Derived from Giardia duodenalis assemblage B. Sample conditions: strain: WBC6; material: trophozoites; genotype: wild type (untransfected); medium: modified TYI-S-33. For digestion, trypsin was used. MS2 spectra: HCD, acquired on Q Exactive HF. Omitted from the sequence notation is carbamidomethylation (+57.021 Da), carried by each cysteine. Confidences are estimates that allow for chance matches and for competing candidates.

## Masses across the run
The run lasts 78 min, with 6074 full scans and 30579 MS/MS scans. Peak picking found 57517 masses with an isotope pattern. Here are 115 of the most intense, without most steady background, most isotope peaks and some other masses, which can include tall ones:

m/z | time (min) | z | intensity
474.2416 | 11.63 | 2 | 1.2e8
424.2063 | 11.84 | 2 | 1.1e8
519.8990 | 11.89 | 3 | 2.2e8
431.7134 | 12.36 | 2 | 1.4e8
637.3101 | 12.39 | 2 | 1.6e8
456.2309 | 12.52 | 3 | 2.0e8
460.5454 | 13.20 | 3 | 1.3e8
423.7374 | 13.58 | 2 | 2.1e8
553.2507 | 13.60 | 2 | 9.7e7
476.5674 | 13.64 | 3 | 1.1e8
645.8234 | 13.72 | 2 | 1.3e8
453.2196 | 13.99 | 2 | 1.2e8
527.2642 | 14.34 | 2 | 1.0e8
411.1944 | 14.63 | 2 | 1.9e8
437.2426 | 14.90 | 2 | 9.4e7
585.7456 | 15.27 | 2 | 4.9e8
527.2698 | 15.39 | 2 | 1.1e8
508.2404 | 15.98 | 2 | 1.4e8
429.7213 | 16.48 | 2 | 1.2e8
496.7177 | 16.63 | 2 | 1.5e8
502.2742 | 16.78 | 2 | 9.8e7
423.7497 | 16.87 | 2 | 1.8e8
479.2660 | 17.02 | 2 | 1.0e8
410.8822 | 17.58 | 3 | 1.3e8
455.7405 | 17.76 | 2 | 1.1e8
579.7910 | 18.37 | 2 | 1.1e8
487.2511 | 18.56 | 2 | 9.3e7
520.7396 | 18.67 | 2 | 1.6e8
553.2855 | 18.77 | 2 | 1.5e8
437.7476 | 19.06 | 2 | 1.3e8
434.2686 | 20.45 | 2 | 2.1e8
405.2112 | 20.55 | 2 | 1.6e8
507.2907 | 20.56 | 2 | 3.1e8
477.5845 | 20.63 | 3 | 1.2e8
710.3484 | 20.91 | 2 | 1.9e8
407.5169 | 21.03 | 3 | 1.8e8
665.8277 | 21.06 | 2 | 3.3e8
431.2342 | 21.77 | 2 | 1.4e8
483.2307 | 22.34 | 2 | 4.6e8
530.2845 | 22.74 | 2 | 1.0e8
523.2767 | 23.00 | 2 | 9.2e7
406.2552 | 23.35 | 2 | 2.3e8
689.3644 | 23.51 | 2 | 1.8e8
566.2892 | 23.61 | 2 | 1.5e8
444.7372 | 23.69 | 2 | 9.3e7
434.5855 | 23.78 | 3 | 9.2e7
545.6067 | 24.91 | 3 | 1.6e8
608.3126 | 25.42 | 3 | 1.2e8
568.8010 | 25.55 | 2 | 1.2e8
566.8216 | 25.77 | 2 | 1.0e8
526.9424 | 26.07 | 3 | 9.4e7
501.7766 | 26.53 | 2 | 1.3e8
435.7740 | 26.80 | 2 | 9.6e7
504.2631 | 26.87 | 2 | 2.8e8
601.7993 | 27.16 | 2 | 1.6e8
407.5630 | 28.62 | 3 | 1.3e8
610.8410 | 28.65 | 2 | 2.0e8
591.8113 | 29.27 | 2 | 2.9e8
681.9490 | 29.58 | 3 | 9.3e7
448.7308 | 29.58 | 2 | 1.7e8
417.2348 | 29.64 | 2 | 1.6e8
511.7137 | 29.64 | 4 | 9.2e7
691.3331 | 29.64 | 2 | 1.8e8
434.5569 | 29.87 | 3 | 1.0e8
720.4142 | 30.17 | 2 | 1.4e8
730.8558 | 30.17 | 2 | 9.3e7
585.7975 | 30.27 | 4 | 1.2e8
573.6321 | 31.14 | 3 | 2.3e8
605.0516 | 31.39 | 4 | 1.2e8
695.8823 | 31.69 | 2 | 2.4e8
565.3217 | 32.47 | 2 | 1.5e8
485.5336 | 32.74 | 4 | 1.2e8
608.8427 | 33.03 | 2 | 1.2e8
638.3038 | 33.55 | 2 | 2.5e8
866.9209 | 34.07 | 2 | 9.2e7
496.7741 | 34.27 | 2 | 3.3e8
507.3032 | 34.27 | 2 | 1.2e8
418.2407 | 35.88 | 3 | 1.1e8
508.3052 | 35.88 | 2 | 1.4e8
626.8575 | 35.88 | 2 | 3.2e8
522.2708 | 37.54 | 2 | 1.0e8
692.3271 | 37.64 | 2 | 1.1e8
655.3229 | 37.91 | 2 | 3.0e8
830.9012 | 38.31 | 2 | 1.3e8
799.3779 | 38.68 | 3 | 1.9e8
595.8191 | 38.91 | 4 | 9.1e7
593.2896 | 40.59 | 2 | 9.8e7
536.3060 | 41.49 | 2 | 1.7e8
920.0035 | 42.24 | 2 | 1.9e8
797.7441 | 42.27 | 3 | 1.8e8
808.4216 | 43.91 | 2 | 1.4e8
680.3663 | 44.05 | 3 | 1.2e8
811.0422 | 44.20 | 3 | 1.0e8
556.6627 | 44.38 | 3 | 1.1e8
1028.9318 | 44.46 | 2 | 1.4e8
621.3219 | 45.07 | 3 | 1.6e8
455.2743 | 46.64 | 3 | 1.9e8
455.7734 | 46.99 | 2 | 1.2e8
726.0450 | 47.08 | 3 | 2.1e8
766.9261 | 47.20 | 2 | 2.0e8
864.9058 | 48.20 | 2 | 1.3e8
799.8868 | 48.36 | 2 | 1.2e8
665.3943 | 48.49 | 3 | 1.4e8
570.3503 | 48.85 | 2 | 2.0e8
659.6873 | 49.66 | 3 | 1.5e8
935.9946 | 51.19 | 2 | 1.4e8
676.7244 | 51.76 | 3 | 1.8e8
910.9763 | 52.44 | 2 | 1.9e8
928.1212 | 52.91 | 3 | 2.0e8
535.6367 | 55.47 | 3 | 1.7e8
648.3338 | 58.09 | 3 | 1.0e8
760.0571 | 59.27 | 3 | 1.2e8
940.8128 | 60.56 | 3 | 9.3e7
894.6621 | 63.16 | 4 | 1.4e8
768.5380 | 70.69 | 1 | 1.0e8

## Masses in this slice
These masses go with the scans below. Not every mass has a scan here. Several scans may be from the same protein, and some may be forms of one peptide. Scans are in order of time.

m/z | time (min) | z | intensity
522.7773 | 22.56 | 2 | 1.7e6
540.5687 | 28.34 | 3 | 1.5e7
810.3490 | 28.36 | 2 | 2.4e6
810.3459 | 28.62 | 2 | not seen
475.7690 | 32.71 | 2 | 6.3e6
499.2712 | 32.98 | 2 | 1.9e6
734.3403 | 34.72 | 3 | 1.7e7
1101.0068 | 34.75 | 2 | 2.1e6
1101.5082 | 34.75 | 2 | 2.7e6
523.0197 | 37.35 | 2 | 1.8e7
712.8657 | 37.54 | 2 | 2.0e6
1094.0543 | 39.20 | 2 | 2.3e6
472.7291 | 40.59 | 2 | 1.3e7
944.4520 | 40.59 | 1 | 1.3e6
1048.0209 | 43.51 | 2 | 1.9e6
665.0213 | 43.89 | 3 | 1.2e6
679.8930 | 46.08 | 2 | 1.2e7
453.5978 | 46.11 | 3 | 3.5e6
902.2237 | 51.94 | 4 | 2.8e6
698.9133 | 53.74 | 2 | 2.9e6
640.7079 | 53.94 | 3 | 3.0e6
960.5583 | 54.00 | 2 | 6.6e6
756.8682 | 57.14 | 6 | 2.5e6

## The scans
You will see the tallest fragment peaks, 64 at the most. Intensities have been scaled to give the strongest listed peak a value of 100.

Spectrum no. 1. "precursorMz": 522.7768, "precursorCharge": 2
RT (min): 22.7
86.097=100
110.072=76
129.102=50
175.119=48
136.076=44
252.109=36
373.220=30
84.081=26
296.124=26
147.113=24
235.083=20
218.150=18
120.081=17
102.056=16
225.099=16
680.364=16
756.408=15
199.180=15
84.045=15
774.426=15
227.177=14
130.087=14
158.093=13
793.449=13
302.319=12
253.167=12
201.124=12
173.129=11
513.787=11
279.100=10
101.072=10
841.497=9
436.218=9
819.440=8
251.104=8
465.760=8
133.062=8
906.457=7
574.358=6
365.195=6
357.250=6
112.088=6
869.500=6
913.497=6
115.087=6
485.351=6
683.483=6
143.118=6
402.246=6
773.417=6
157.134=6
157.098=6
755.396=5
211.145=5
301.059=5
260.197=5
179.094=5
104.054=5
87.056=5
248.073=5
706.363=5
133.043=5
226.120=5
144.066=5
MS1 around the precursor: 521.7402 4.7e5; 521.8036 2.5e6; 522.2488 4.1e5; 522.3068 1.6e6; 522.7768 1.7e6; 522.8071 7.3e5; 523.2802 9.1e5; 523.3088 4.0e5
Suggested sequence: NHLSVFEAK
Match probability: 99%
Matched peaks: 84.05 immonium E-H2O, 84.08 immonium K-NH3, 86.10 immonium L/I, 87.06 a1, 102.06 immonium E, 110.07 immonium H, 120.08 immonium F, 129.10 y1-H2O, 130.09 y1-NH3, 147.11 y1, 201.12 y2-NH3, 218.15 y2, 235.08 b2-NH3, 252.11 b2, 365.20 b3, 465.76 y8 2+, 680.36 y6, 793.45 y7

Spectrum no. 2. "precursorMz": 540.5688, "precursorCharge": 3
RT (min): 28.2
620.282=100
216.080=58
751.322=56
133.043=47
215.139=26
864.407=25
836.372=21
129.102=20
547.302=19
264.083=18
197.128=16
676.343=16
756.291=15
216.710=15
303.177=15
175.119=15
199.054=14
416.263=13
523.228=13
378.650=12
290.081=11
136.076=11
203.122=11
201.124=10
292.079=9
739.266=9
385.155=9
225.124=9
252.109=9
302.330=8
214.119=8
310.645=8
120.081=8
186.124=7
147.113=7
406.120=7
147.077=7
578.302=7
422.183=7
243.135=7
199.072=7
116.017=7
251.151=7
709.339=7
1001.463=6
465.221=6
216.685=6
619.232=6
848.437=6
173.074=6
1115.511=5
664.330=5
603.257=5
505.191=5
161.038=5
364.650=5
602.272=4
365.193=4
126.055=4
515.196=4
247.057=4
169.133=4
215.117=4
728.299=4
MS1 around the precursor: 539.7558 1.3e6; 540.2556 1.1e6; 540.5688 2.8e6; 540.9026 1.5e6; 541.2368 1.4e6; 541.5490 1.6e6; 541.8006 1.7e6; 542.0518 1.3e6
Suggested sequence: CMNVNHLMPTSCR
Match probability: 99%
From: LSU ribosomal protein L27E (QR46_2595, A0A132NTN5)
Matched peaks: 133.04 a1, 175.12 y1, 186.12 internal NV-CO, 214.12 internal NV, 251.15 internal HL, 252.11 internal NH, 264.08 a2, 292.08 b2, 310.65 y5 2+, 365.19 internal NHL, 378.65 b6 2+, 406.12 b3, 422.18 y3, 465.22 internal NVNH, 505.19 b4, 523.23 y4, 602.27 y5-H2O, 603.26 y5-NH3, 619.23 b5, 620.28 y5, 728.30 a6, 739.27 b6-NH3, 751.32 y6, 756.29 b6, 864.41 y7, 1001.46 y8, 1115.51 y9
Likely also present: ELCEMLRQ, charge 2, m/z 539.75; its peaks: 147.08 y1, 243.14 b2, 303.18 y2, 416.26 y3, 547.30 y4, 676.34 y5, 836.37 y6

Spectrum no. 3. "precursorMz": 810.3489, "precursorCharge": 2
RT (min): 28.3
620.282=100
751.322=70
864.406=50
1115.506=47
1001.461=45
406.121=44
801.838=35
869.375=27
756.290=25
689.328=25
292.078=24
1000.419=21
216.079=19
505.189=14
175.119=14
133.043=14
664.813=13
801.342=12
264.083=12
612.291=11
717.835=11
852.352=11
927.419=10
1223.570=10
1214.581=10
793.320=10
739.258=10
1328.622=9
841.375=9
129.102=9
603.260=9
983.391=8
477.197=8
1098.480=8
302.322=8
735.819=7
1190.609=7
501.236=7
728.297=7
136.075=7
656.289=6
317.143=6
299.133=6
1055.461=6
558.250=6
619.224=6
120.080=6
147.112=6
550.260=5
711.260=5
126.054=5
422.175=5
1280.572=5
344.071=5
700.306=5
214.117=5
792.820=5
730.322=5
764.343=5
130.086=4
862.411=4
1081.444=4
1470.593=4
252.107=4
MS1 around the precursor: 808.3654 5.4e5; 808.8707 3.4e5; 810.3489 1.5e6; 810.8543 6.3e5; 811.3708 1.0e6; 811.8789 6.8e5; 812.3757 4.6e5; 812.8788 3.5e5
Same neutral mass as scan 2, in a different charge state and at about the same time. Shared peaks include that scan's b4, b6, y1, y5, y6, y7, y8 and y9.
Suggested sequence: CMNVNHLMPTSCR
Match probability: 99%
From: LSU ribosomal protein L27E (QR46_2595, A0A132NTN5)
Matched peaks: 133.04 a1, 175.12 y1, 214.12 internal NV, 252.11 internal NH, 264.08 a2, 292.08 b2, 406.12 b3, 477.20 a4, 501.24 y8 2+, 505.19 b4, 603.26 y5-NH3, 620.28 y5, 664.81 y11 2+, 728.30 a6, 739.26 b6-NH3, 751.32 y6, 756.29 b6, 801.34 precursor-H2O 2+, 801.84 precursor-NH3 2+, 841.38 a7, 852.35 b7-NH3, 864.41 y7, 869.38 b7, 983.39 b8-NH3, 1000.42 b8, 1001.46 y8, 1098.48 y9-NH3, 1115.51 y9, 1214.58 y10, 1328.62 y11

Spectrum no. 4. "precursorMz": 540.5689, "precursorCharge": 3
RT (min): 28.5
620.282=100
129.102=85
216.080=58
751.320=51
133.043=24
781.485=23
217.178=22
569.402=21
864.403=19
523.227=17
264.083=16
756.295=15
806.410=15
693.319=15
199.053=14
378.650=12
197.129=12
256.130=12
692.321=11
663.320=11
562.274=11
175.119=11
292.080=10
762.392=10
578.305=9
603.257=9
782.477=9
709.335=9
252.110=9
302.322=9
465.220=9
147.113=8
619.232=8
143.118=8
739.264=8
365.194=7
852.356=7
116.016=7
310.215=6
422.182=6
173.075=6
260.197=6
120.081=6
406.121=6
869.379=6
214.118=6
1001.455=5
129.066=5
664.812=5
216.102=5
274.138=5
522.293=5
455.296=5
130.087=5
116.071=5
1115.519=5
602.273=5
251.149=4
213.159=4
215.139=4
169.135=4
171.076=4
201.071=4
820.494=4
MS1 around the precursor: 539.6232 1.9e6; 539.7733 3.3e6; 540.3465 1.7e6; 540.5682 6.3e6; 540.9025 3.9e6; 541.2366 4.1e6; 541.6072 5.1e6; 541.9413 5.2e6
The same precursor as scan 2 and at about the same time. Recurring here: scan 2's y1, y3, y4, y5, y6, y7, y8 and y9.
Suggested sequence: CMNVNHLMPTSCR
Match probability: 99%
From: LSU ribosomal protein L27E (QR46_2595, A0A132NTN5)
Matched peaks: 133.04 a1, 175.12 y1, 214.12 internal NV, 251.15 internal HL, 252.11 internal NH, 264.08 a2, 292.08 b2, 365.19 internal NHL, 378.65 b6 2+, 406.12 b3, 422.18 y3, 465.22 internal NVNH, 523.23 y4, 602.27 y5-H2O, 603.26 y5-NH3, 619.23 b5, 620.28 y5, 664.81 y11 2+, 739.26 b6-NH3, 751.32 y6, 756.30 b6, 852.36 b7-NH3, 864.40 y7, 869.38 b7, 1001.46 y8, 1115.52 y9

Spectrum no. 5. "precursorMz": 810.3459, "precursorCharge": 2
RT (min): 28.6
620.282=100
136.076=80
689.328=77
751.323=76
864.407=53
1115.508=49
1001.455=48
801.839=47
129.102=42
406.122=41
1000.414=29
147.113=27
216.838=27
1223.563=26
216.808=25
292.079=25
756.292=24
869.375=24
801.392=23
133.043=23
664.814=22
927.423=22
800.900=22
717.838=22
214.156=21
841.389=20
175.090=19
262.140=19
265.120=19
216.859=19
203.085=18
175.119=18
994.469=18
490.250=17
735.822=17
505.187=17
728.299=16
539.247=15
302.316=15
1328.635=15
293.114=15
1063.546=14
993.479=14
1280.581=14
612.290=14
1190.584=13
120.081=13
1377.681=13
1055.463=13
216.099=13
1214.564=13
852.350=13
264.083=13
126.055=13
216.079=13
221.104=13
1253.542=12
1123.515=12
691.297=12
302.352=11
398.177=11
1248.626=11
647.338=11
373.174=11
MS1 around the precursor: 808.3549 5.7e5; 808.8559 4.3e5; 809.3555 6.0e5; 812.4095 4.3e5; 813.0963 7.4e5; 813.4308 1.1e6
The same precursor as scan 3 and at about the same time. Recurring here: that scan's b7, b8, y1, y5, y6, y7, y9 and y11 2+.
Suggested sequence: CMNVNHLMPTSCR
Match probability: 99%
From: LSU ribosomal protein L27E (QR46_2595, A0A132NTN5)
Matched peaks: 133.04 a1, 175.12 y1, 264.08 a2, 292.08 b2, 406.12 b3, 505.19 b4, 620.28 y5, 664.81 y11 2+, 728.30 a6, 751.32 y6, 756.29 b6, 801.84 precursor-NH3 2+, 852.35 b7-NH3, 864.41 y7, 869.38 b7, 1000.41 b8, 1115.51 y9

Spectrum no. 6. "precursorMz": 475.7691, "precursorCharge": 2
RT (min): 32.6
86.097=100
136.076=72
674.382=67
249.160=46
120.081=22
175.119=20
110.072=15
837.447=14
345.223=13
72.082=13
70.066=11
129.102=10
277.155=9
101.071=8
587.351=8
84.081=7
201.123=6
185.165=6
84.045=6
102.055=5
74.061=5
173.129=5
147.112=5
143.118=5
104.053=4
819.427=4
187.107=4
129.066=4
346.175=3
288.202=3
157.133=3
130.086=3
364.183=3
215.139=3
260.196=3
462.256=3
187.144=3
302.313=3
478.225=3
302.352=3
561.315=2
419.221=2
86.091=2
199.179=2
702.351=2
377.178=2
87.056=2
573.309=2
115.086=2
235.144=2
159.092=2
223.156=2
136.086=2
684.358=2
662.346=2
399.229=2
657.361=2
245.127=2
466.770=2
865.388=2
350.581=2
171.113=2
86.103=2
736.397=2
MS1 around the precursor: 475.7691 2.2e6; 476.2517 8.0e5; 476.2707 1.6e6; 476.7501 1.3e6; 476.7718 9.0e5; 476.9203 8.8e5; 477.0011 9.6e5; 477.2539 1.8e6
Suggested sequence: LYSLEGIR
Match probability: 99%
Matched peaks: 84.05 immonium E-H2O, 86.10 immonium L/I, 102.06 immonium E, 136.08 immonium Y, 143.12 internal GI-CO, 171.11 internal GI, 173.13 internal SL-CO, 175.12 y1, 201.12 internal SL, 249.16 a2, 277.16 b2, 288.20 y2, 345.22 y3, 346.18 b3-H2O, 364.18 b3, 419.22 y7 2+, 466.77 precursor-H2O 2+, 587.35 y5, 657.36 y6-NH3, 674.38 y6, 819.43 y7-H2O, 837.45 y7

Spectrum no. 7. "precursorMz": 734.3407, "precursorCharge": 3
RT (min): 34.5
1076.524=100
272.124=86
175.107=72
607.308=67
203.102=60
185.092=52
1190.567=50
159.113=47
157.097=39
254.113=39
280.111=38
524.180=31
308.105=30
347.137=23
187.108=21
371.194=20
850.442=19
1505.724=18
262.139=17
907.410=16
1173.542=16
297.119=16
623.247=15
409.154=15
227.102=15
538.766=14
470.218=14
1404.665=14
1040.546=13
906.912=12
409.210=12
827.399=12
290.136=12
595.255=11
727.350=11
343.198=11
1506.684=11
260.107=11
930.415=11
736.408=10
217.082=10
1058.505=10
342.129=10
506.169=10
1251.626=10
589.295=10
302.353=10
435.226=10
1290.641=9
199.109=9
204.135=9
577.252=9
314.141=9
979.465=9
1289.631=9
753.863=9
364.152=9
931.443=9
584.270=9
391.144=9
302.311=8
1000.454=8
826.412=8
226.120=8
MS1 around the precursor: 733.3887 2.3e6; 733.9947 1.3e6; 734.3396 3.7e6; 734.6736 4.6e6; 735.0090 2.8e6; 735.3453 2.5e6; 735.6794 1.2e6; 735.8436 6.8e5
Suggested sequence: TTSVCFTDVNPEDKPTFDK
Match probability: 99%
Matched peaks: 159.11 internal SV-CO, 175.11 a2, 185.09 b2-H2O, 187.11 internal SV, 199.11 internal PT, 203.10 b2, 217.08 internal TD, 227.10 internal PE, 260.11 internal VC, 262.14 y2, 272.12 b3-H2O, 280.11 internal CF-CO, 290.14 b3, 308.11 internal CF, 342.13 internal PED, 347.14 internal SVC, 364.15 internal FTD, 371.19 b4-H2O, 391.14 internal CFT-H2O, 409.15 internal CFT, 409.21 y3, 524.18 internal CFTD, 538.77 y9 2+, 589.30 y5-H2O, 607.31 y5, 850.44 y7, 906.91 y15 2+, 907.41 y15 2+ iso1, 979.47 y8, 1058.51 y9-H2O, 1076.52 y9, 1173.54 y10-NH3, 1190.57 y10, 1289.63 y11, 1290.64 y11 iso1, 1404.67 y12, 1505.72 y13

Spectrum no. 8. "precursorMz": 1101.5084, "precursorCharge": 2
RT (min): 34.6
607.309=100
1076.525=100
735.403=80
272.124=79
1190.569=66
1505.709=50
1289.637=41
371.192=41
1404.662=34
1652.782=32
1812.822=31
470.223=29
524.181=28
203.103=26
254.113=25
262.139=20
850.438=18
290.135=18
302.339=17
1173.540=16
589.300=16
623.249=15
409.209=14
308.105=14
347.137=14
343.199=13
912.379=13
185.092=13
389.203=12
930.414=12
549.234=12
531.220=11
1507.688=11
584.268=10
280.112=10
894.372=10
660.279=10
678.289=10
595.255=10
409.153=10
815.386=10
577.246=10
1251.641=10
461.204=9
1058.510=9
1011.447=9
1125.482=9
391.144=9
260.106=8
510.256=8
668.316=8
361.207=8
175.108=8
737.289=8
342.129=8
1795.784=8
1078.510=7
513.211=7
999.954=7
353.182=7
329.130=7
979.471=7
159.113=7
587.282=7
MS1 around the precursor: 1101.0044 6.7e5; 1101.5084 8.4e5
Suggested sequence: TTSVCFTDVNPEDKPTFDK selected as M+1
Match probability: 99%
Matched peaks: 175.11 a2, 185.09 b2-H2O, 203.10 b2, 260.11 internal VC, 262.14 y2, 272.12 b3-H2O, 280.11 internal CF-CO, 290.14 b3, 308.11 internal CF, 329.13 internal SVC-H2O, 342.13 internal PED, 347.14 internal SVC, 361.21 a4, 371.19 b4-H2O, 389.20 b4, 391.14 internal CFT-H2O, 409.15 internal CFT, 409.21 y3, 461.20 internal PTFD, 470.22 internal PEDK, 510.26 y4, 524.18 internal CFTD, 531.22 b5-H2O, 549.23 b5, 589.30 y5-H2O, 607.31 y5, 678.29 b6-H2O, 735.40 y6, 850.44 y7, 894.37 b8-H2O, 912.38 b8, 979.47 y8, 999.95 y17 2+, 1011.45 b9, 1058.51 y9-H2O, 1076.53 y9, 1125.48 b10, 1173.54 y10-NH3, 1190.57 y10, 1289.64 y11, 1404.66 y12, 1505.71 y13, 1652.78 y14, 1795.78 y15-NH3, 1812.82 y15

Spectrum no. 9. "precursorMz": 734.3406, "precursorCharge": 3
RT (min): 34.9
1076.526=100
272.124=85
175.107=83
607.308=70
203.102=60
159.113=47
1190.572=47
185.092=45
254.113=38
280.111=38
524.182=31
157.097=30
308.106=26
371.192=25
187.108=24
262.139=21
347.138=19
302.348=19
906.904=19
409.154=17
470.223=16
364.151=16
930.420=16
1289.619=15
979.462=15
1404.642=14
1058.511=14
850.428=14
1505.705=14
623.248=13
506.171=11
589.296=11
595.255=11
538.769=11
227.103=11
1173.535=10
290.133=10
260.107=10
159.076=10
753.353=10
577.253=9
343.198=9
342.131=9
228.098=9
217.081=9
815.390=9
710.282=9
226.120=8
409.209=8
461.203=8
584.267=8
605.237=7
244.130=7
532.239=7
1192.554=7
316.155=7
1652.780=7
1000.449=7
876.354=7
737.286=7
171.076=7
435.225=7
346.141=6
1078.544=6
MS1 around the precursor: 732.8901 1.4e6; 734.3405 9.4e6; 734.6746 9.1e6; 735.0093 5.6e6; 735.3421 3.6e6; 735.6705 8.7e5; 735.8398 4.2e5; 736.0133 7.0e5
Same precursor as scan 7 and at about the same time. Shared peaks include scan 7's y8, y9, y9 2+, y10, y11, y12, y13 and y15 2+.
Suggested sequence: TTSVCFTDVNPEDKPTFDK
Match probability: 99%
Matched peaks: 159.11 internal SV-CO, 175.11 a2, 185.09 b2-H2O, 187.11 internal SV, 203.10 b2, 217.08 internal TD, 227.10 internal PE, 244.13 y2-H2O, 260.11 internal VC, 262.14 y2, 272.12 b3-H2O, 280.11 internal CF-CO, 290.13 b3, 308.11 internal CF, 342.13 internal PED, 346.14 internal FTD-H2O, 347.14 internal SVC, 364.15 internal FTD, 371.19 b4-H2O, 409.15 internal CFT, 409.21 y3, 461.20 internal PTFD, 470.22 internal PEDK, 524.18 internal CFTD, 538.77 y9 2+, 589.30 y5-H2O, 607.31 y5, 753.35 y13 2+, 850.43 y7, 906.90 y15 2+, 979.46 y8, 1058.51 y9-H2O, 1076.53 y9, 1173.54 y10-NH3, 1190.57 y10, 1289.62 y11, 1404.64 y12, 1505.71 y13, 1652.78 y14

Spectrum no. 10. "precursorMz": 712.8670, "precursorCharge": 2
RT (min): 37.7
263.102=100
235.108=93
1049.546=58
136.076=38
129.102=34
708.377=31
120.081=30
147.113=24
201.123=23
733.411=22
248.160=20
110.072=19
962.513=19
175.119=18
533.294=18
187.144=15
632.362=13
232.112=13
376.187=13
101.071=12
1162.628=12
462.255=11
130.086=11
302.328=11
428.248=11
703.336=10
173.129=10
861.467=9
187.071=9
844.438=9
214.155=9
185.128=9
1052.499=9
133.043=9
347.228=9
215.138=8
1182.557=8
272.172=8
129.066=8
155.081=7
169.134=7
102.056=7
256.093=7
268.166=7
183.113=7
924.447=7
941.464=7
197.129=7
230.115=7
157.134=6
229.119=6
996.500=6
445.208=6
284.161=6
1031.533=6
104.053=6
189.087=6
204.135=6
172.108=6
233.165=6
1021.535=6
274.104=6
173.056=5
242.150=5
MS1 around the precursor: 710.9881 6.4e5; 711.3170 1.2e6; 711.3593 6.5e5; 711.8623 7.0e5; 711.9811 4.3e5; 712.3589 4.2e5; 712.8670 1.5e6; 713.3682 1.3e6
Suggested sequence: DFISTQTVADVTK
Match probability: 99%
From: LSU ribosomal protein L27E (QR46_2595, A0A132NTN5)
Matched peaks: 101.07 immonium Q, 120.08 immonium F, 129.10 y1-H2O, 130.09 y1-NH3, 147.11 y1, 173.13 internal IS-CO, 183.11 internal IS-H2O, 187.07 internal AD, 189.09 internal ST, 201.12 internal IS, 230.12 internal TQ, 235.11 a2, 248.16 y2, 263.10 b2, 347.23 y3, 376.19 b3, 445.21 b4-H2O, 462.26 y4, 533.29 y5, 632.36 y6, 733.41 y7, 844.44 y8-NH3, 861.47 y8, 962.51 y9, 1031.53 y10-H2O, 1049.55 y10, 1162.63 y11

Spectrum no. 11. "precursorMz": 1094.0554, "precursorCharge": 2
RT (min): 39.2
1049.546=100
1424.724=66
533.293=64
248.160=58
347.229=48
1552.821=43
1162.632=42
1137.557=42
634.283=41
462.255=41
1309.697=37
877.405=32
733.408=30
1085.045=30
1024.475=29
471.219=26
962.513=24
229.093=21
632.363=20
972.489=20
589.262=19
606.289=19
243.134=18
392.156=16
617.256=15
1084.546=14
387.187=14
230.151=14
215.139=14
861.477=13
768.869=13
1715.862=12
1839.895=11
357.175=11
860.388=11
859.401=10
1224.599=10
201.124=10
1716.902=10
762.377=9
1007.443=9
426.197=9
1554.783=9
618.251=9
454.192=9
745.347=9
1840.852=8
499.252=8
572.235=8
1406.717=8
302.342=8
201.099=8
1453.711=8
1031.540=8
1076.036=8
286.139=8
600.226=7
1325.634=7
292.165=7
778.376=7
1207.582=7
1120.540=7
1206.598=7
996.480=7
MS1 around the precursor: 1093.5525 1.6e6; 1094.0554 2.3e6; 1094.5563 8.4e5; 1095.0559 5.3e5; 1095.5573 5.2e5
Suggested sequence: LENNYKDFISTQTVADVTK selected as M+1
Match probability: 99%
From: LSU ribosomal protein L27E (QR46_2595, A0A132NTN5)
Matched peaks: 201.10 internal NN-CO, 201.12 internal IS, 215.14 a2, 229.09 internal NN, 230.15 y2-H2O, 243.13 b2, 248.16 y2, 286.14 internal VAD, 292.17 internal YK, 347.23 y3, 357.18 b3, 387.19 internal TVAD, 392.16 internal NNY, 454.19 b4-NH3, 462.26 y4, 471.22 b4, 533.29 y5, 606.29 a5, 617.26 b5-NH3, 632.36 y6, 634.28 b5, 733.41 y7, 745.35 b6-NH3, 762.38 b6, 768.87 b13-H2O 2+, 859.40 b7-H2O, 877.41 b7, 962.51 y9, 972.49 y17 2+, 996.48 a8, 1007.44 b8-NH3, 1024.48 b8, 1031.54 y10-H2O, 1049.55 y10, 1084.55 precursor-H2O 2+, 1085.05 precursor-NH3 2+, 1120.54 b9-NH3, 1137.56 b9, 1162.63 y11, 1224.60 b10, 1309.70 y12, 1325.63 b11, 1406.72 y13-H2O, 1424.72 y13, 1552.82 y14

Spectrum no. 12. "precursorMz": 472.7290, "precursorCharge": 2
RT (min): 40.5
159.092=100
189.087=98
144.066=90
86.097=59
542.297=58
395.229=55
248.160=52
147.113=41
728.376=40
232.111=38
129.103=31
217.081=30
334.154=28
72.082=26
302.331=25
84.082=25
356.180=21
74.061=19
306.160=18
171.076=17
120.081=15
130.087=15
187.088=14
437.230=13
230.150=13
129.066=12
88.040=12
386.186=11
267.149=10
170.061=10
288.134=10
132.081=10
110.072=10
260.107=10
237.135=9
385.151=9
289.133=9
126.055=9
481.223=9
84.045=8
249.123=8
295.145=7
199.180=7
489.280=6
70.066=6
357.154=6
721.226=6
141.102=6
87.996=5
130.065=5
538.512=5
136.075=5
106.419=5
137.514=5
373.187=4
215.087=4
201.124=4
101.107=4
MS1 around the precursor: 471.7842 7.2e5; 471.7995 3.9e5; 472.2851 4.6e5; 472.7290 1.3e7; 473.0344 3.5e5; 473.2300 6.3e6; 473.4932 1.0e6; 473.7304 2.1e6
Suggested sequence: DTWFFTK
Match probability: 99%
From: LSU ribosomal protein L27E (QR46_2595, A0A132NTN5)
Matched peaks: 74.06 immonium T, 84.08 immonium K-NH3, 88.04 a1, 101.11 immonium K, 120.08 immonium F, 129.10 y1-H2O, 130.09 y1-NH3, 147.11 y1, 159.09 immonium W, 189.09 a2, 217.08 b2, 230.15 y2-H2O, 248.16 y2, 249.12 internal FT, 267.15 internal FF-CO, 288.13 internal TW, 295.15 internal FF, 306.16 internal WF-CO, 334.15 internal WF, 356.18 y5-NH3 2+, 385.15 b3-H2O, 395.23 y3, 481.22 internal WFF, 542.30 y4, 728.38 y5

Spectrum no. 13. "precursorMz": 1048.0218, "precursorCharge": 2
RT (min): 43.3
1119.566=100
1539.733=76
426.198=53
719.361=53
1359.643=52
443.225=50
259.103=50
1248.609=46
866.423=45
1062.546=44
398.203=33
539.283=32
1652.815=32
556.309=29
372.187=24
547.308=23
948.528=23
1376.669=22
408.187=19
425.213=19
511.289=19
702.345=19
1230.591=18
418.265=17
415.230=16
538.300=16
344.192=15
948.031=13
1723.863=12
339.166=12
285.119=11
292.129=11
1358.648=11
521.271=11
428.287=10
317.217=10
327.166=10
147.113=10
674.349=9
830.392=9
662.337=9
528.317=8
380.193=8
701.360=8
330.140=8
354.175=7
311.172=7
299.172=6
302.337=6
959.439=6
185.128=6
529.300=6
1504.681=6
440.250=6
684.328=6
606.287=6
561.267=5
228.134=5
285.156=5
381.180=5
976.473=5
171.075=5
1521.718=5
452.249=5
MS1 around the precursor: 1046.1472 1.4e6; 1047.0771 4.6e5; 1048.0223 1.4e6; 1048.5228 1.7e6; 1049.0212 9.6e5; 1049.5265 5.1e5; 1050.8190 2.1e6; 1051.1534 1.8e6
Suggested sequence: SGNLALYQEGPVFGDETGIK
Match probability: 99%
Matched peaks: 147.11 y1, 185.13 internal LA, 228.13 internal NL, 259.10 b3, 285.16 internal GNL, 292.13 internal YQ, 299.17 internal NLA, 317.22 y3, 344.19 a4, 354.18 b4-H2O, 372.19 b4, 415.23 a5, 418.27 y4, 425.21 b5-H2O, 426.20 b5-NH3, 443.23 b5, 529.30 y5-H2O, 538.30 b6-H2O, 539.28 b6-NH3, 547.31 y5, 556.31 b6, 662.34 y6, 701.36 b7-H2O, 702.35 b7-NH3, 866.42 y8, 959.44 b9-NH3, 976.47 b9, 1062.55 y10, 1119.57 y11, 1230.59 y12-H2O, 1248.61 y12, 1521.72 y14-H2O, 1539.73 y14, 1652.82 y15, 1723.86 y16

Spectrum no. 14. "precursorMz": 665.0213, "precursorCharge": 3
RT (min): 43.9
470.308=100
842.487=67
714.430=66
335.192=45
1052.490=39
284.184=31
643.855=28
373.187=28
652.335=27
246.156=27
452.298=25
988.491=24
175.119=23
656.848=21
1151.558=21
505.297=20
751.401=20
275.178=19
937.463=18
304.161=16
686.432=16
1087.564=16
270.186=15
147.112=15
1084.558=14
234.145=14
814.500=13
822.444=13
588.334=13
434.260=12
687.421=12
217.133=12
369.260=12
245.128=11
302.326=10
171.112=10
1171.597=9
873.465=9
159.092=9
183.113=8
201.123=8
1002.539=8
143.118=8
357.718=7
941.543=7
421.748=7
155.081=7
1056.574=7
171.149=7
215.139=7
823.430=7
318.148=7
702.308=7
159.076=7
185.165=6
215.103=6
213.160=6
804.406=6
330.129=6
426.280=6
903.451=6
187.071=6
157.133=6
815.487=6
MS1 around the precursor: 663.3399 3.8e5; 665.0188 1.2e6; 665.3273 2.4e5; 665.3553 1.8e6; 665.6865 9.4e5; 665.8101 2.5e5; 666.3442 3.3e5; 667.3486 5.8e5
Suggested sequence: not identified

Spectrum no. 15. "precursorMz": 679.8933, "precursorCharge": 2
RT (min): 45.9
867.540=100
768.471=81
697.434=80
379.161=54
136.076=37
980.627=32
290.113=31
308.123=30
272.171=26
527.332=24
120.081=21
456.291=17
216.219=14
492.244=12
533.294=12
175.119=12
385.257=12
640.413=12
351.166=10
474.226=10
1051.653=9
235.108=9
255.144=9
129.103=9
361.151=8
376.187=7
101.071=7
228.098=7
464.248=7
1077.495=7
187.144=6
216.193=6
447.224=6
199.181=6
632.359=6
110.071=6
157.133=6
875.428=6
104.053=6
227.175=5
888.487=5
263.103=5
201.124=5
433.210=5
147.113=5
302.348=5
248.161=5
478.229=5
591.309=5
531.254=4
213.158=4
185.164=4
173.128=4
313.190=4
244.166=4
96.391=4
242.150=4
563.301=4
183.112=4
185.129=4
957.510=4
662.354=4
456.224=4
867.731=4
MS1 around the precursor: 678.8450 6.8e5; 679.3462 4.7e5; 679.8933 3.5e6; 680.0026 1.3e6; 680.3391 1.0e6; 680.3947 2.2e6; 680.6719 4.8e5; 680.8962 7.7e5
Suggested sequence: GSYAIVAGIAALPR
Match probability: 99%
From: LSU ribosomal protein L27E (QR46_2595, A0A132NTN5)
Matched peaks: 136.08 immonium Y, 157.13 internal AI-CO, 175.12 y1, 185.13 internal AI, 185.16 internal IV-CO, 213.16 internal IV, 235.11 internal YA, 242.15 internal AGI, 255.14 y2-NH3, 272.17 y2, 290.11 b3-H2O, 308.12 b3, 351.17 a4, 361.15 b4-H2O, 379.16 b4, 385.26 y3, 456.29 y4, 464.25 a5, 492.24 b5, 527.33 y5, 591.31 b6, 640.41 y6, 662.35 b7, 697.43 y7, 768.47 y8, 867.54 y9, 980.63 y10, 1051.65 y11

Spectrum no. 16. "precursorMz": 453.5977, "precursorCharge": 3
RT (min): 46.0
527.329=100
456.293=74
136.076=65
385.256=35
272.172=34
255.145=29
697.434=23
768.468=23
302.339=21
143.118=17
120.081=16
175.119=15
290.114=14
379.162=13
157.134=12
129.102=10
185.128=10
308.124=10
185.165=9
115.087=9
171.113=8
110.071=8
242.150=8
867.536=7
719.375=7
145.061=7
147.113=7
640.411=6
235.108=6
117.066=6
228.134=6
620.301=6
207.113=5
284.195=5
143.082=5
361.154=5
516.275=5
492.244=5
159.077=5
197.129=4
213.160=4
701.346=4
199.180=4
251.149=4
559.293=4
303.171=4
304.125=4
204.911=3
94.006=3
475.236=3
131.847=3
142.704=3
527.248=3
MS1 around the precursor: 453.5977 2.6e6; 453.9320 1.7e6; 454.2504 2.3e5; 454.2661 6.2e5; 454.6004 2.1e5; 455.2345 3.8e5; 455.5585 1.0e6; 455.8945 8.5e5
Same neutral mass as scan 15, at another charge and at about the same time. The peaks in common include scan 15's y2, y3, y4, y5, y6, y7, y8 and y9.
Suggested sequence: GSYAIVAGIAALPR
Match probability: 99%
From: LSU ribosomal protein L27E (QR46_2595, A0A132NTN5)
Matched peaks: 115.09 internal AA-CO, 117.07 a2, 136.08 immonium Y, 143.08 internal AA, 143.12 internal VA-CO, 145.06 b2, 157.13 internal AI-CO, 171.11 internal VA, 175.12 y1, 185.13 internal AI, 185.17 internal IV-CO, 207.11 internal YA-CO, 213.16 internal IV, 228.13 internal VAG, 235.11 internal YA, 242.15 internal AGI, 255.15 y2-NH3, 272.17 y2, 284.20 internal AIV, 290.11 b3-H2O, 308.12 b3, 361.15 b4-H2O, 379.16 b4, 385.26 y3, 456.29 y4, 492.24 b5, 527.33 y5, 640.41 y6, 697.43 y7, 719.38 b8, 768.47 y8, 867.54 y9

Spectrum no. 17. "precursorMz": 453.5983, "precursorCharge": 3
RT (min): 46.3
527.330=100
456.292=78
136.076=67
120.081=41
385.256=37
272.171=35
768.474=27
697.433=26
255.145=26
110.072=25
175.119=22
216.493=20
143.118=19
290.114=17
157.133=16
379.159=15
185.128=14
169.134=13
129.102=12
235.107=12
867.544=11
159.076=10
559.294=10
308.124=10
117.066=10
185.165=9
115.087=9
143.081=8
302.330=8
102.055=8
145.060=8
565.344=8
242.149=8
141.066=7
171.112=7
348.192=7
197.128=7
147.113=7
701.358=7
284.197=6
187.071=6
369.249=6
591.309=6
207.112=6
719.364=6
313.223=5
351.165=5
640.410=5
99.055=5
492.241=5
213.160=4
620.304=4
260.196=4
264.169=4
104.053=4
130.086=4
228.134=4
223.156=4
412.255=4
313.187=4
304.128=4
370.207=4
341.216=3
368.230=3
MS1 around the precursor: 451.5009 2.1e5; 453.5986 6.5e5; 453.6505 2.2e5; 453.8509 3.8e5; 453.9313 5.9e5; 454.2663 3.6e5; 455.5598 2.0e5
The same neutral mass as scan 15, at another charge and at about the same time. Shared peaks include that scan's y2, y3, y4, y5, y6, y7, y8 and y9.
Suggested sequence: GSYAIVAGIAALPR
Match probability: 99%
From: LSU ribosomal protein L27E (QR46_2595, A0A132NTN5)
Matched peaks: 115.09 internal AA-CO, 117.07 a2, 136.08 immonium Y, 143.08 internal AA, 143.12 internal VA-CO, 145.06 b2, 157.13 internal AI-CO, 171.11 internal VA, 175.12 y1, 185.13 internal AI, 185.17 internal IV-CO, 207.11 internal YA-CO, 213.16 internal IV, 228.13 internal VAG, 235.11 internal YA, 242.15 internal AGI, 255.15 y2-NH3, 264.17 y5 2+, 272.17 y2, 284.20 internal AIV, 290.11 b3-H2O, 308.12 b3, 313.19 internal AGIA, 341.22 internal IVAG, 348.19 internal YAI, 351.17 a4, 368.23 y3-NH3, 369.25 internal IAAL, 379.16 b4, 385.26 y3, 456.29 y4, 492.24 b5, 527.33 y5, 591.31 b6, 640.41 y6, 697.43 y7, 701.36 b8-H2O, 719.36 b8, 768.47 y8, 867.54 y9

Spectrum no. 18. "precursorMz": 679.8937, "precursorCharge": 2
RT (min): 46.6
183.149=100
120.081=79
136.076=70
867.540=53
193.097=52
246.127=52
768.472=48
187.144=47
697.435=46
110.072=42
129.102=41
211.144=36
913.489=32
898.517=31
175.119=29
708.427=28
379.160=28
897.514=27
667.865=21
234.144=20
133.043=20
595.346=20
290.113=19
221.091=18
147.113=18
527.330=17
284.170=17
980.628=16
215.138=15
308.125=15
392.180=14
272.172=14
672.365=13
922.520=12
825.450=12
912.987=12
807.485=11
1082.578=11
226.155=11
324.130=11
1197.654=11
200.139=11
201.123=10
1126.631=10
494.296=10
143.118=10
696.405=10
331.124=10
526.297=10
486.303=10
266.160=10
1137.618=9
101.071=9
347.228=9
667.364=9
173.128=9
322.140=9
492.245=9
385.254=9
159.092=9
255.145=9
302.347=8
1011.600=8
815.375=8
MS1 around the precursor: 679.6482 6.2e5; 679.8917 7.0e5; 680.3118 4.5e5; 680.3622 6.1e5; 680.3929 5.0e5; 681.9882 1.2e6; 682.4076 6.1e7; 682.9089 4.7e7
Same neutral mass as scan 17, at another charge and at about the same time. Shared peaks include that scan's b5, y1, y2, y3, y5, y7, y8 and y9.
Suggested sequence: GSYAIVAGIAALPR
Match probability: 99%
From: LSU ribosomal protein L27E (QR46_2595, A0A132NTN5)
Matched peaks: 136.08 immonium Y, 175.12 y1, 255.15 y2-NH3, 272.17 y2, 290.11 b3-H2O, 308.13 b3, 379.16 b4, 385.25 y3, 492.25 b5, 527.33 y5, 697.44 y7, 768.47 y8, 867.54 y9, 980.63 y10
Likely also present: GYTNDVITFLSK, charge 2, m/z 679.35; its peaks: 147.11 y1, 221.09 b2, 234.14 y2, 322.14 b3, 347.23 y3, 494.30 y4, 595.35 y5, 708.43 y6, 922.52 y8, 1137.62 y10

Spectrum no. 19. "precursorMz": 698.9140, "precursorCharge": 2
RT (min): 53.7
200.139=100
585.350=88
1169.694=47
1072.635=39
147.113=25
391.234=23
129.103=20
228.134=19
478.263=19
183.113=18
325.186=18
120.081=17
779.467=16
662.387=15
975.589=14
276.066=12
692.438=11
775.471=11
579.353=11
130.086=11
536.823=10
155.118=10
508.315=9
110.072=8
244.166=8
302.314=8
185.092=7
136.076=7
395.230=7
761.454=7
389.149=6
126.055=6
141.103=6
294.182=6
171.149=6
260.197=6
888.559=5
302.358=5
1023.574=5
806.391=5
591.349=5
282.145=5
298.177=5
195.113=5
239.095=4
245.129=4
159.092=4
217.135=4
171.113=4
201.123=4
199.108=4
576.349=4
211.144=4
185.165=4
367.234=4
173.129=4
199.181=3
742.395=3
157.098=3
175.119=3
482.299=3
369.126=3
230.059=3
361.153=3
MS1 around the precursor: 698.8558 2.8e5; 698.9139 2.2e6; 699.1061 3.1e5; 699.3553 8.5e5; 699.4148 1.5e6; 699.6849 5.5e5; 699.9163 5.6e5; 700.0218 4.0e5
Suggested sequence: NLPPSLLAISPFK
Match probability: 99%
Matched peaks: 120.08 immonium F, 129.10 y1-H2O, 130.09 y1-NH3, 147.11 y1, 157.10 internal PS-CO, 173.13 internal SL-CO, 183.11 internal SL-H2O, 185.09 internal PS, 195.11 internal PP, 200.14 a2, 201.12 internal SL, 211.14 internal LP, 217.14 internal PF-CO, 228.13 b2, 245.13 internal PF, 282.15 internal PPS, 294.18 y2, 298.18 internal PSL, 325.19 b3, 391.23 y3, 395.23 internal LPPS, 478.26 y4, 482.30 internal PSLLA, 508.32 internal PPSLL, 536.82 y10 2+, 576.35 y11-H2O 2+, 579.35 internal PPSLLA, 585.35 y11 2+, 591.35 y5, 662.39 y6, 775.47 y7, 888.56 y8, 975.59 y9, 1072.64 y10, 1169.69 y11

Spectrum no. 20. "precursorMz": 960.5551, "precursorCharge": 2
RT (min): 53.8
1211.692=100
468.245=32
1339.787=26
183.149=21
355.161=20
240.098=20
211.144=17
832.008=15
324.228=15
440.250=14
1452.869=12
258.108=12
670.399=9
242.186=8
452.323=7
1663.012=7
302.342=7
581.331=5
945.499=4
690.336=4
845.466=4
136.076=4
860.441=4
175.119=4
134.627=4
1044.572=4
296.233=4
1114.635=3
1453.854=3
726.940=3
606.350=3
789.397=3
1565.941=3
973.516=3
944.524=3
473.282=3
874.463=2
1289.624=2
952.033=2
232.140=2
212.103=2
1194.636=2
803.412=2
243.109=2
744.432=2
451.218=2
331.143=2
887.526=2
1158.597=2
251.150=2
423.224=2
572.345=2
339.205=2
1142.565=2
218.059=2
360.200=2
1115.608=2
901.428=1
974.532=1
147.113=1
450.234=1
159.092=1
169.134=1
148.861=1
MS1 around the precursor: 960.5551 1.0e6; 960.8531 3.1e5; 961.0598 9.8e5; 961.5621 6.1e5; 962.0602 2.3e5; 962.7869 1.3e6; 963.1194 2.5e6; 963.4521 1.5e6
Suggested sequence: [Acetyl]-SQPIIKPGLVCIVLQGR
Match probability: 99%
From: LSU ribosomal protein L27E (QR46_2595, A0A132NTN5)
Matched peaks: 175.12 y1, 183.15 internal PI-CO, 211.14 internal PI, 232.14 y2, 240.10 b2-H2O, 242.19 internal IK, 258.11 b2, 324.23 internal PII, 339.21 internal QPI, 355.16 b3, 360.20 y3, 440.25 a4, 450.23 b4-H2O, 451.22 b4-NH3, 452.32 internal PIIK, 468.25 b4, 473.28 y4, 572.35 y5, 581.33 b5, 606.35 y11 2+, 670.40 y12 2+, 726.94 y13 2+, 832.01 y15 2+, 845.47 y7, 887.53 y16-NH3 2+, 944.52 y8, 952.03 precursor-NH3 2+, 1114.64 y10, 1211.69 y11, 1339.79 y12, 1452.87 y13, 1565.94 y14, 1663.01 y15

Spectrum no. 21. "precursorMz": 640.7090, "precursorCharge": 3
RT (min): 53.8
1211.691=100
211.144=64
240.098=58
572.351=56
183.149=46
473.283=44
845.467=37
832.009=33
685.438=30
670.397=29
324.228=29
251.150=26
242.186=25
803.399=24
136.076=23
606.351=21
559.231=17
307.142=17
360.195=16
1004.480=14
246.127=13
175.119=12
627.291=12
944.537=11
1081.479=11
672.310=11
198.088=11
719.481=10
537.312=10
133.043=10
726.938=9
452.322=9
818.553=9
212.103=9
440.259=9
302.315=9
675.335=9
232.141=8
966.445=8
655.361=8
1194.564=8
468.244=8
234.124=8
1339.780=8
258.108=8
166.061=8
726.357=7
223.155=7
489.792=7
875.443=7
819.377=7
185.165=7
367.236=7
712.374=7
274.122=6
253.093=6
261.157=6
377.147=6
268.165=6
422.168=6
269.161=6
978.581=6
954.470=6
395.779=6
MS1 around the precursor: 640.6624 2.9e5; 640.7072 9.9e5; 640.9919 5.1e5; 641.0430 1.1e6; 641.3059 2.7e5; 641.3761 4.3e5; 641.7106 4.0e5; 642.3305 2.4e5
Same neutral mass as scan 20, in a different charge state and at about the same time. Recurring here: scan 20's y7, y8, y11, y11 2+, y12, y12 2+, y13 2+ and y15 2+.
Suggested sequence: [Acetyl]-SQPIIKPGLVCIVLQGR
Match probability: 99%
From: LSU ribosomal protein L27E (QR46_2595, A0A132NTN5)
Matched peaks: 133.04 immonium C(cam), 175.12 y1, 183.15 internal PI-CO, 211.14 internal PI, 232.14 y2, 240.10 b2-H2O, 242.19 internal IK, 246.13 internal CI-CO, 258.11 b2, 268.17 internal PGL, 274.12 internal CI, 324.23 internal PII, 360.20 y3, 367.24 internal PGLV, 452.32 internal PIIK, 468.24 b4, 473.28 y4, 572.35 y5, 606.35 y11 2+, 670.40 y12 2+, 685.44 y6, 726.94 y13 2+, 832.01 y15 2+, 845.47 y7, 944.54 y8, 1211.69 y11, 1339.78 y12
Likely also present: LHSAM[Oxidation]AVLDFFLHDCK, charge 3, m/z 640.64; its peaks: 251.15 b2, 307.14 y2, 422.17 y3, 559.23 y4, 627.29 b6, 672.31 y5, 726.36 b7, 819.38 y6, 954.47 b9, 966.45 y7, 1081.48 y8, 1194.56 y9

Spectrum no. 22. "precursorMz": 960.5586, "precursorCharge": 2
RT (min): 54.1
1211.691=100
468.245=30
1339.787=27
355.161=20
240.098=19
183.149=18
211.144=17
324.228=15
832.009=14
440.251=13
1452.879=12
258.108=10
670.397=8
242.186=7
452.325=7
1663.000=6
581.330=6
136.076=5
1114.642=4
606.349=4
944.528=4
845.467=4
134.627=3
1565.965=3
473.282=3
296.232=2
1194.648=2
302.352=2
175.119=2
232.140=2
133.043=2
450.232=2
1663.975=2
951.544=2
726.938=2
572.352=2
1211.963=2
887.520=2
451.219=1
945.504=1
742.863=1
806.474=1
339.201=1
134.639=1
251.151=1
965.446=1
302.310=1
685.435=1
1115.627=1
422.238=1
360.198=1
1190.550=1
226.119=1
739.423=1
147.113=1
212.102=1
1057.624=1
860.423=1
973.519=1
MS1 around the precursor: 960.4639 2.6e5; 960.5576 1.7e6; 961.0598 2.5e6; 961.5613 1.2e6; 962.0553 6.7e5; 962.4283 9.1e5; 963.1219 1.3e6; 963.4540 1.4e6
Same neutral mass as scan 21, at another charge and at about the same time. Recurring here: that scan's y7, y8, y11, y11 2+, y12, y12 2+, y13 2+ and y15 2+.
Suggested sequence: [Acetyl]-SQPIIKPGLVCIVLQGR
Match probability: 99%
From: LSU ribosomal protein L27E (QR46_2595, A0A132NTN5)
Matched peaks: 133.04 immonium C(cam), 175.12 y1, 183.15 internal PI-CO, 211.14 internal PI, 226.12 internal QP, 232.14 y2, 240.10 b2-H2O, 242.19 internal IK, 258.11 b2, 324.23 internal PII, 339.20 internal QPI, 355.16 b3, 360.20 y3, 440.25 a4, 450.23 b4-H2O, 451.22 b4-NH3, 452.33 internal PIIK, 468.25 b4, 473.28 y4, 572.35 y5, 581.33 b5, 606.35 y11 2+, 670.40 y12 2+, 685.44 y6, 726.94 y13 2+, 806.47 b7, 832.01 y15 2+, 845.47 y7, 887.52 y16-NH3 2+, 944.53 y8, 951.54 precursor-H2O 2+, 1057.62 y9, 1114.64 y10, 1211.69 y11, 1339.79 y12, 1452.88 y13, 1565.97 y14, 1663.00 y15

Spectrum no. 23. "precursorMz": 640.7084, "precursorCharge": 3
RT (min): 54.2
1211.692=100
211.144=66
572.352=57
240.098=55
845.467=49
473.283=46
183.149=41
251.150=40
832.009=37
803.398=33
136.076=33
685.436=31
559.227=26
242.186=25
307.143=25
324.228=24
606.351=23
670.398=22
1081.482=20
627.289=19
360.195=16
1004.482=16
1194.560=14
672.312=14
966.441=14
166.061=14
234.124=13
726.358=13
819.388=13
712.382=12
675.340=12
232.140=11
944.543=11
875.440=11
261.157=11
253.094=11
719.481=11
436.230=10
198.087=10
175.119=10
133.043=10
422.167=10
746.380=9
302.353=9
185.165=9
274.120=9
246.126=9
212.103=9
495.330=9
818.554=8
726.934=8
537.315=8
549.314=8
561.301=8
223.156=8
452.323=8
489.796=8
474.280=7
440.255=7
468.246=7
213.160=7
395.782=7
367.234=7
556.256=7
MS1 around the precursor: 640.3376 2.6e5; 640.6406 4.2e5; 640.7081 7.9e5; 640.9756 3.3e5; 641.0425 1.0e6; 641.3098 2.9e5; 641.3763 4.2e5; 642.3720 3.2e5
The same neutral mass as scan 22, at another charge and at about the same time. The peaks in common include that scan's y6, y7, y8, y11, y11 2+, y12 2+, y13 2+ and y15 2+.
Suggested sequence: [Acetyl]-SQPIIKPGLVCIVLQGR
Match probability: 99%
From: LSU ribosomal protein L27E (QR46_2595, A0A132NTN5)
Matched peaks: 133.04 immonium C(cam), 175.12 y1, 183.15 internal PI-CO, 185.17 internal LV-CO, 211.14 internal PI, 213.16 internal LV, 232.14 y2, 240.10 b2-H2O, 242.19 internal IK, 246.13 internal CI-CO, 274.12 internal CI, 324.23 internal PII, 367.23 internal PGLV, 452.32 internal PIIK, 468.25 b4, 473.28 y4, 549.31 y10-NH3 2+, 572.35 y5, 606.35 y11 2+, 670.40 y12 2+, 685.44 y6, 726.93 y13 2+, 832.01 y15 2+, 845.47 y7, 944.54 y8, 1211.69 y11
Likely also present: LHSAM[Oxidation]AVLDFFLHDCK, charge 3, m/z 640.64; its peaks: 251.15 b2, 307.14 y2, 556.26 b5, 559.23 y4, 627.29 b6, 672.31 y5, 726.36 b7, 819.39 y6, 1081.48 y8, 1194.56 y9

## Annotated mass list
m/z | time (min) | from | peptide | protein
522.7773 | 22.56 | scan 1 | NHLSVFEAK | -
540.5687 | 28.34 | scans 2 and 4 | CMNVNHLMPTSCR | LSU ribosomal protein L27E (A0A132NTN5)
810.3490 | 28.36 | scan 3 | CMNVNHLMPTSCR | LSU ribosomal protein L27E (A0A132NTN5)
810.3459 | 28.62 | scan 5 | CMNVNHLMPTSCR | LSU ribosomal protein L27E (A0A132NTN5)
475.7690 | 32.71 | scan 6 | LYSLEGIR | -
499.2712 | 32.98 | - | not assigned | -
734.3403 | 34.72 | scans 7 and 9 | TTSVCFTDVNPEDKPTFDK | -
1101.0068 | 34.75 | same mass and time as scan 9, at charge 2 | TTSVCFTDVNPEDKPTFDK | -
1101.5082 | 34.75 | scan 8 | TTSVCFTDVNPEDKPTFDK selected as M+1 | -
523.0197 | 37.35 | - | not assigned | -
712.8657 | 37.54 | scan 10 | DFISTQTVADVTK | LSU ribosomal protein L27E (A0A132NTN5)
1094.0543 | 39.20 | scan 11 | LENNYKDFISTQTVADVTK selected as M+1 | LSU ribosomal protein L27E (A0A132NTN5)
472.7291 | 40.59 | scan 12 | DTWFFTK | LSU ribosomal protein L27E (A0A132NTN5)
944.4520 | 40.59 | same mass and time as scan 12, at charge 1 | DTWFFTK | LSU ribosomal protein L27E (A0A132NTN5)
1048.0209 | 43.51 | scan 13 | SGNLALYQEGPVFGDETGIK | -
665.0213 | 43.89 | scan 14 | not assigned | -
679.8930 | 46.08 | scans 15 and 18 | GSYAIVAGIAALPR | LSU ribosomal protein L27E (A0A132NTN5)
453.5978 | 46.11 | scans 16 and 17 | GSYAIVAGIAALPR | LSU ribosomal protein L27E (A0A132NTN5)
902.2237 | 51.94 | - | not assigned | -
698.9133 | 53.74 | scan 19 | NLPPSLLAISPFK | -
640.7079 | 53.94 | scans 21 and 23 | [Acetyl]-SQPIIKPGLVCIVLQGR | LSU ribosomal protein L27E (A0A132NTN5)
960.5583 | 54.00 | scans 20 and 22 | [Acetyl]-SQPIIKPGLVCIVLQGR | LSU ribosomal protein L27E (A0A132NTN5)
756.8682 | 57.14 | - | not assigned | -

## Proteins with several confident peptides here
- Scans 2, 3, 4, 5, 10, 11, 12, 15, 16, 17, 18, 20, 21, 22 and 23: 6 peptides of LSU ribosomal protein L27E (QR46_2595, A0A132NTN5). These scans cover residues 2-18, 36-49, 72-103 and 124-130 of its 135 residues.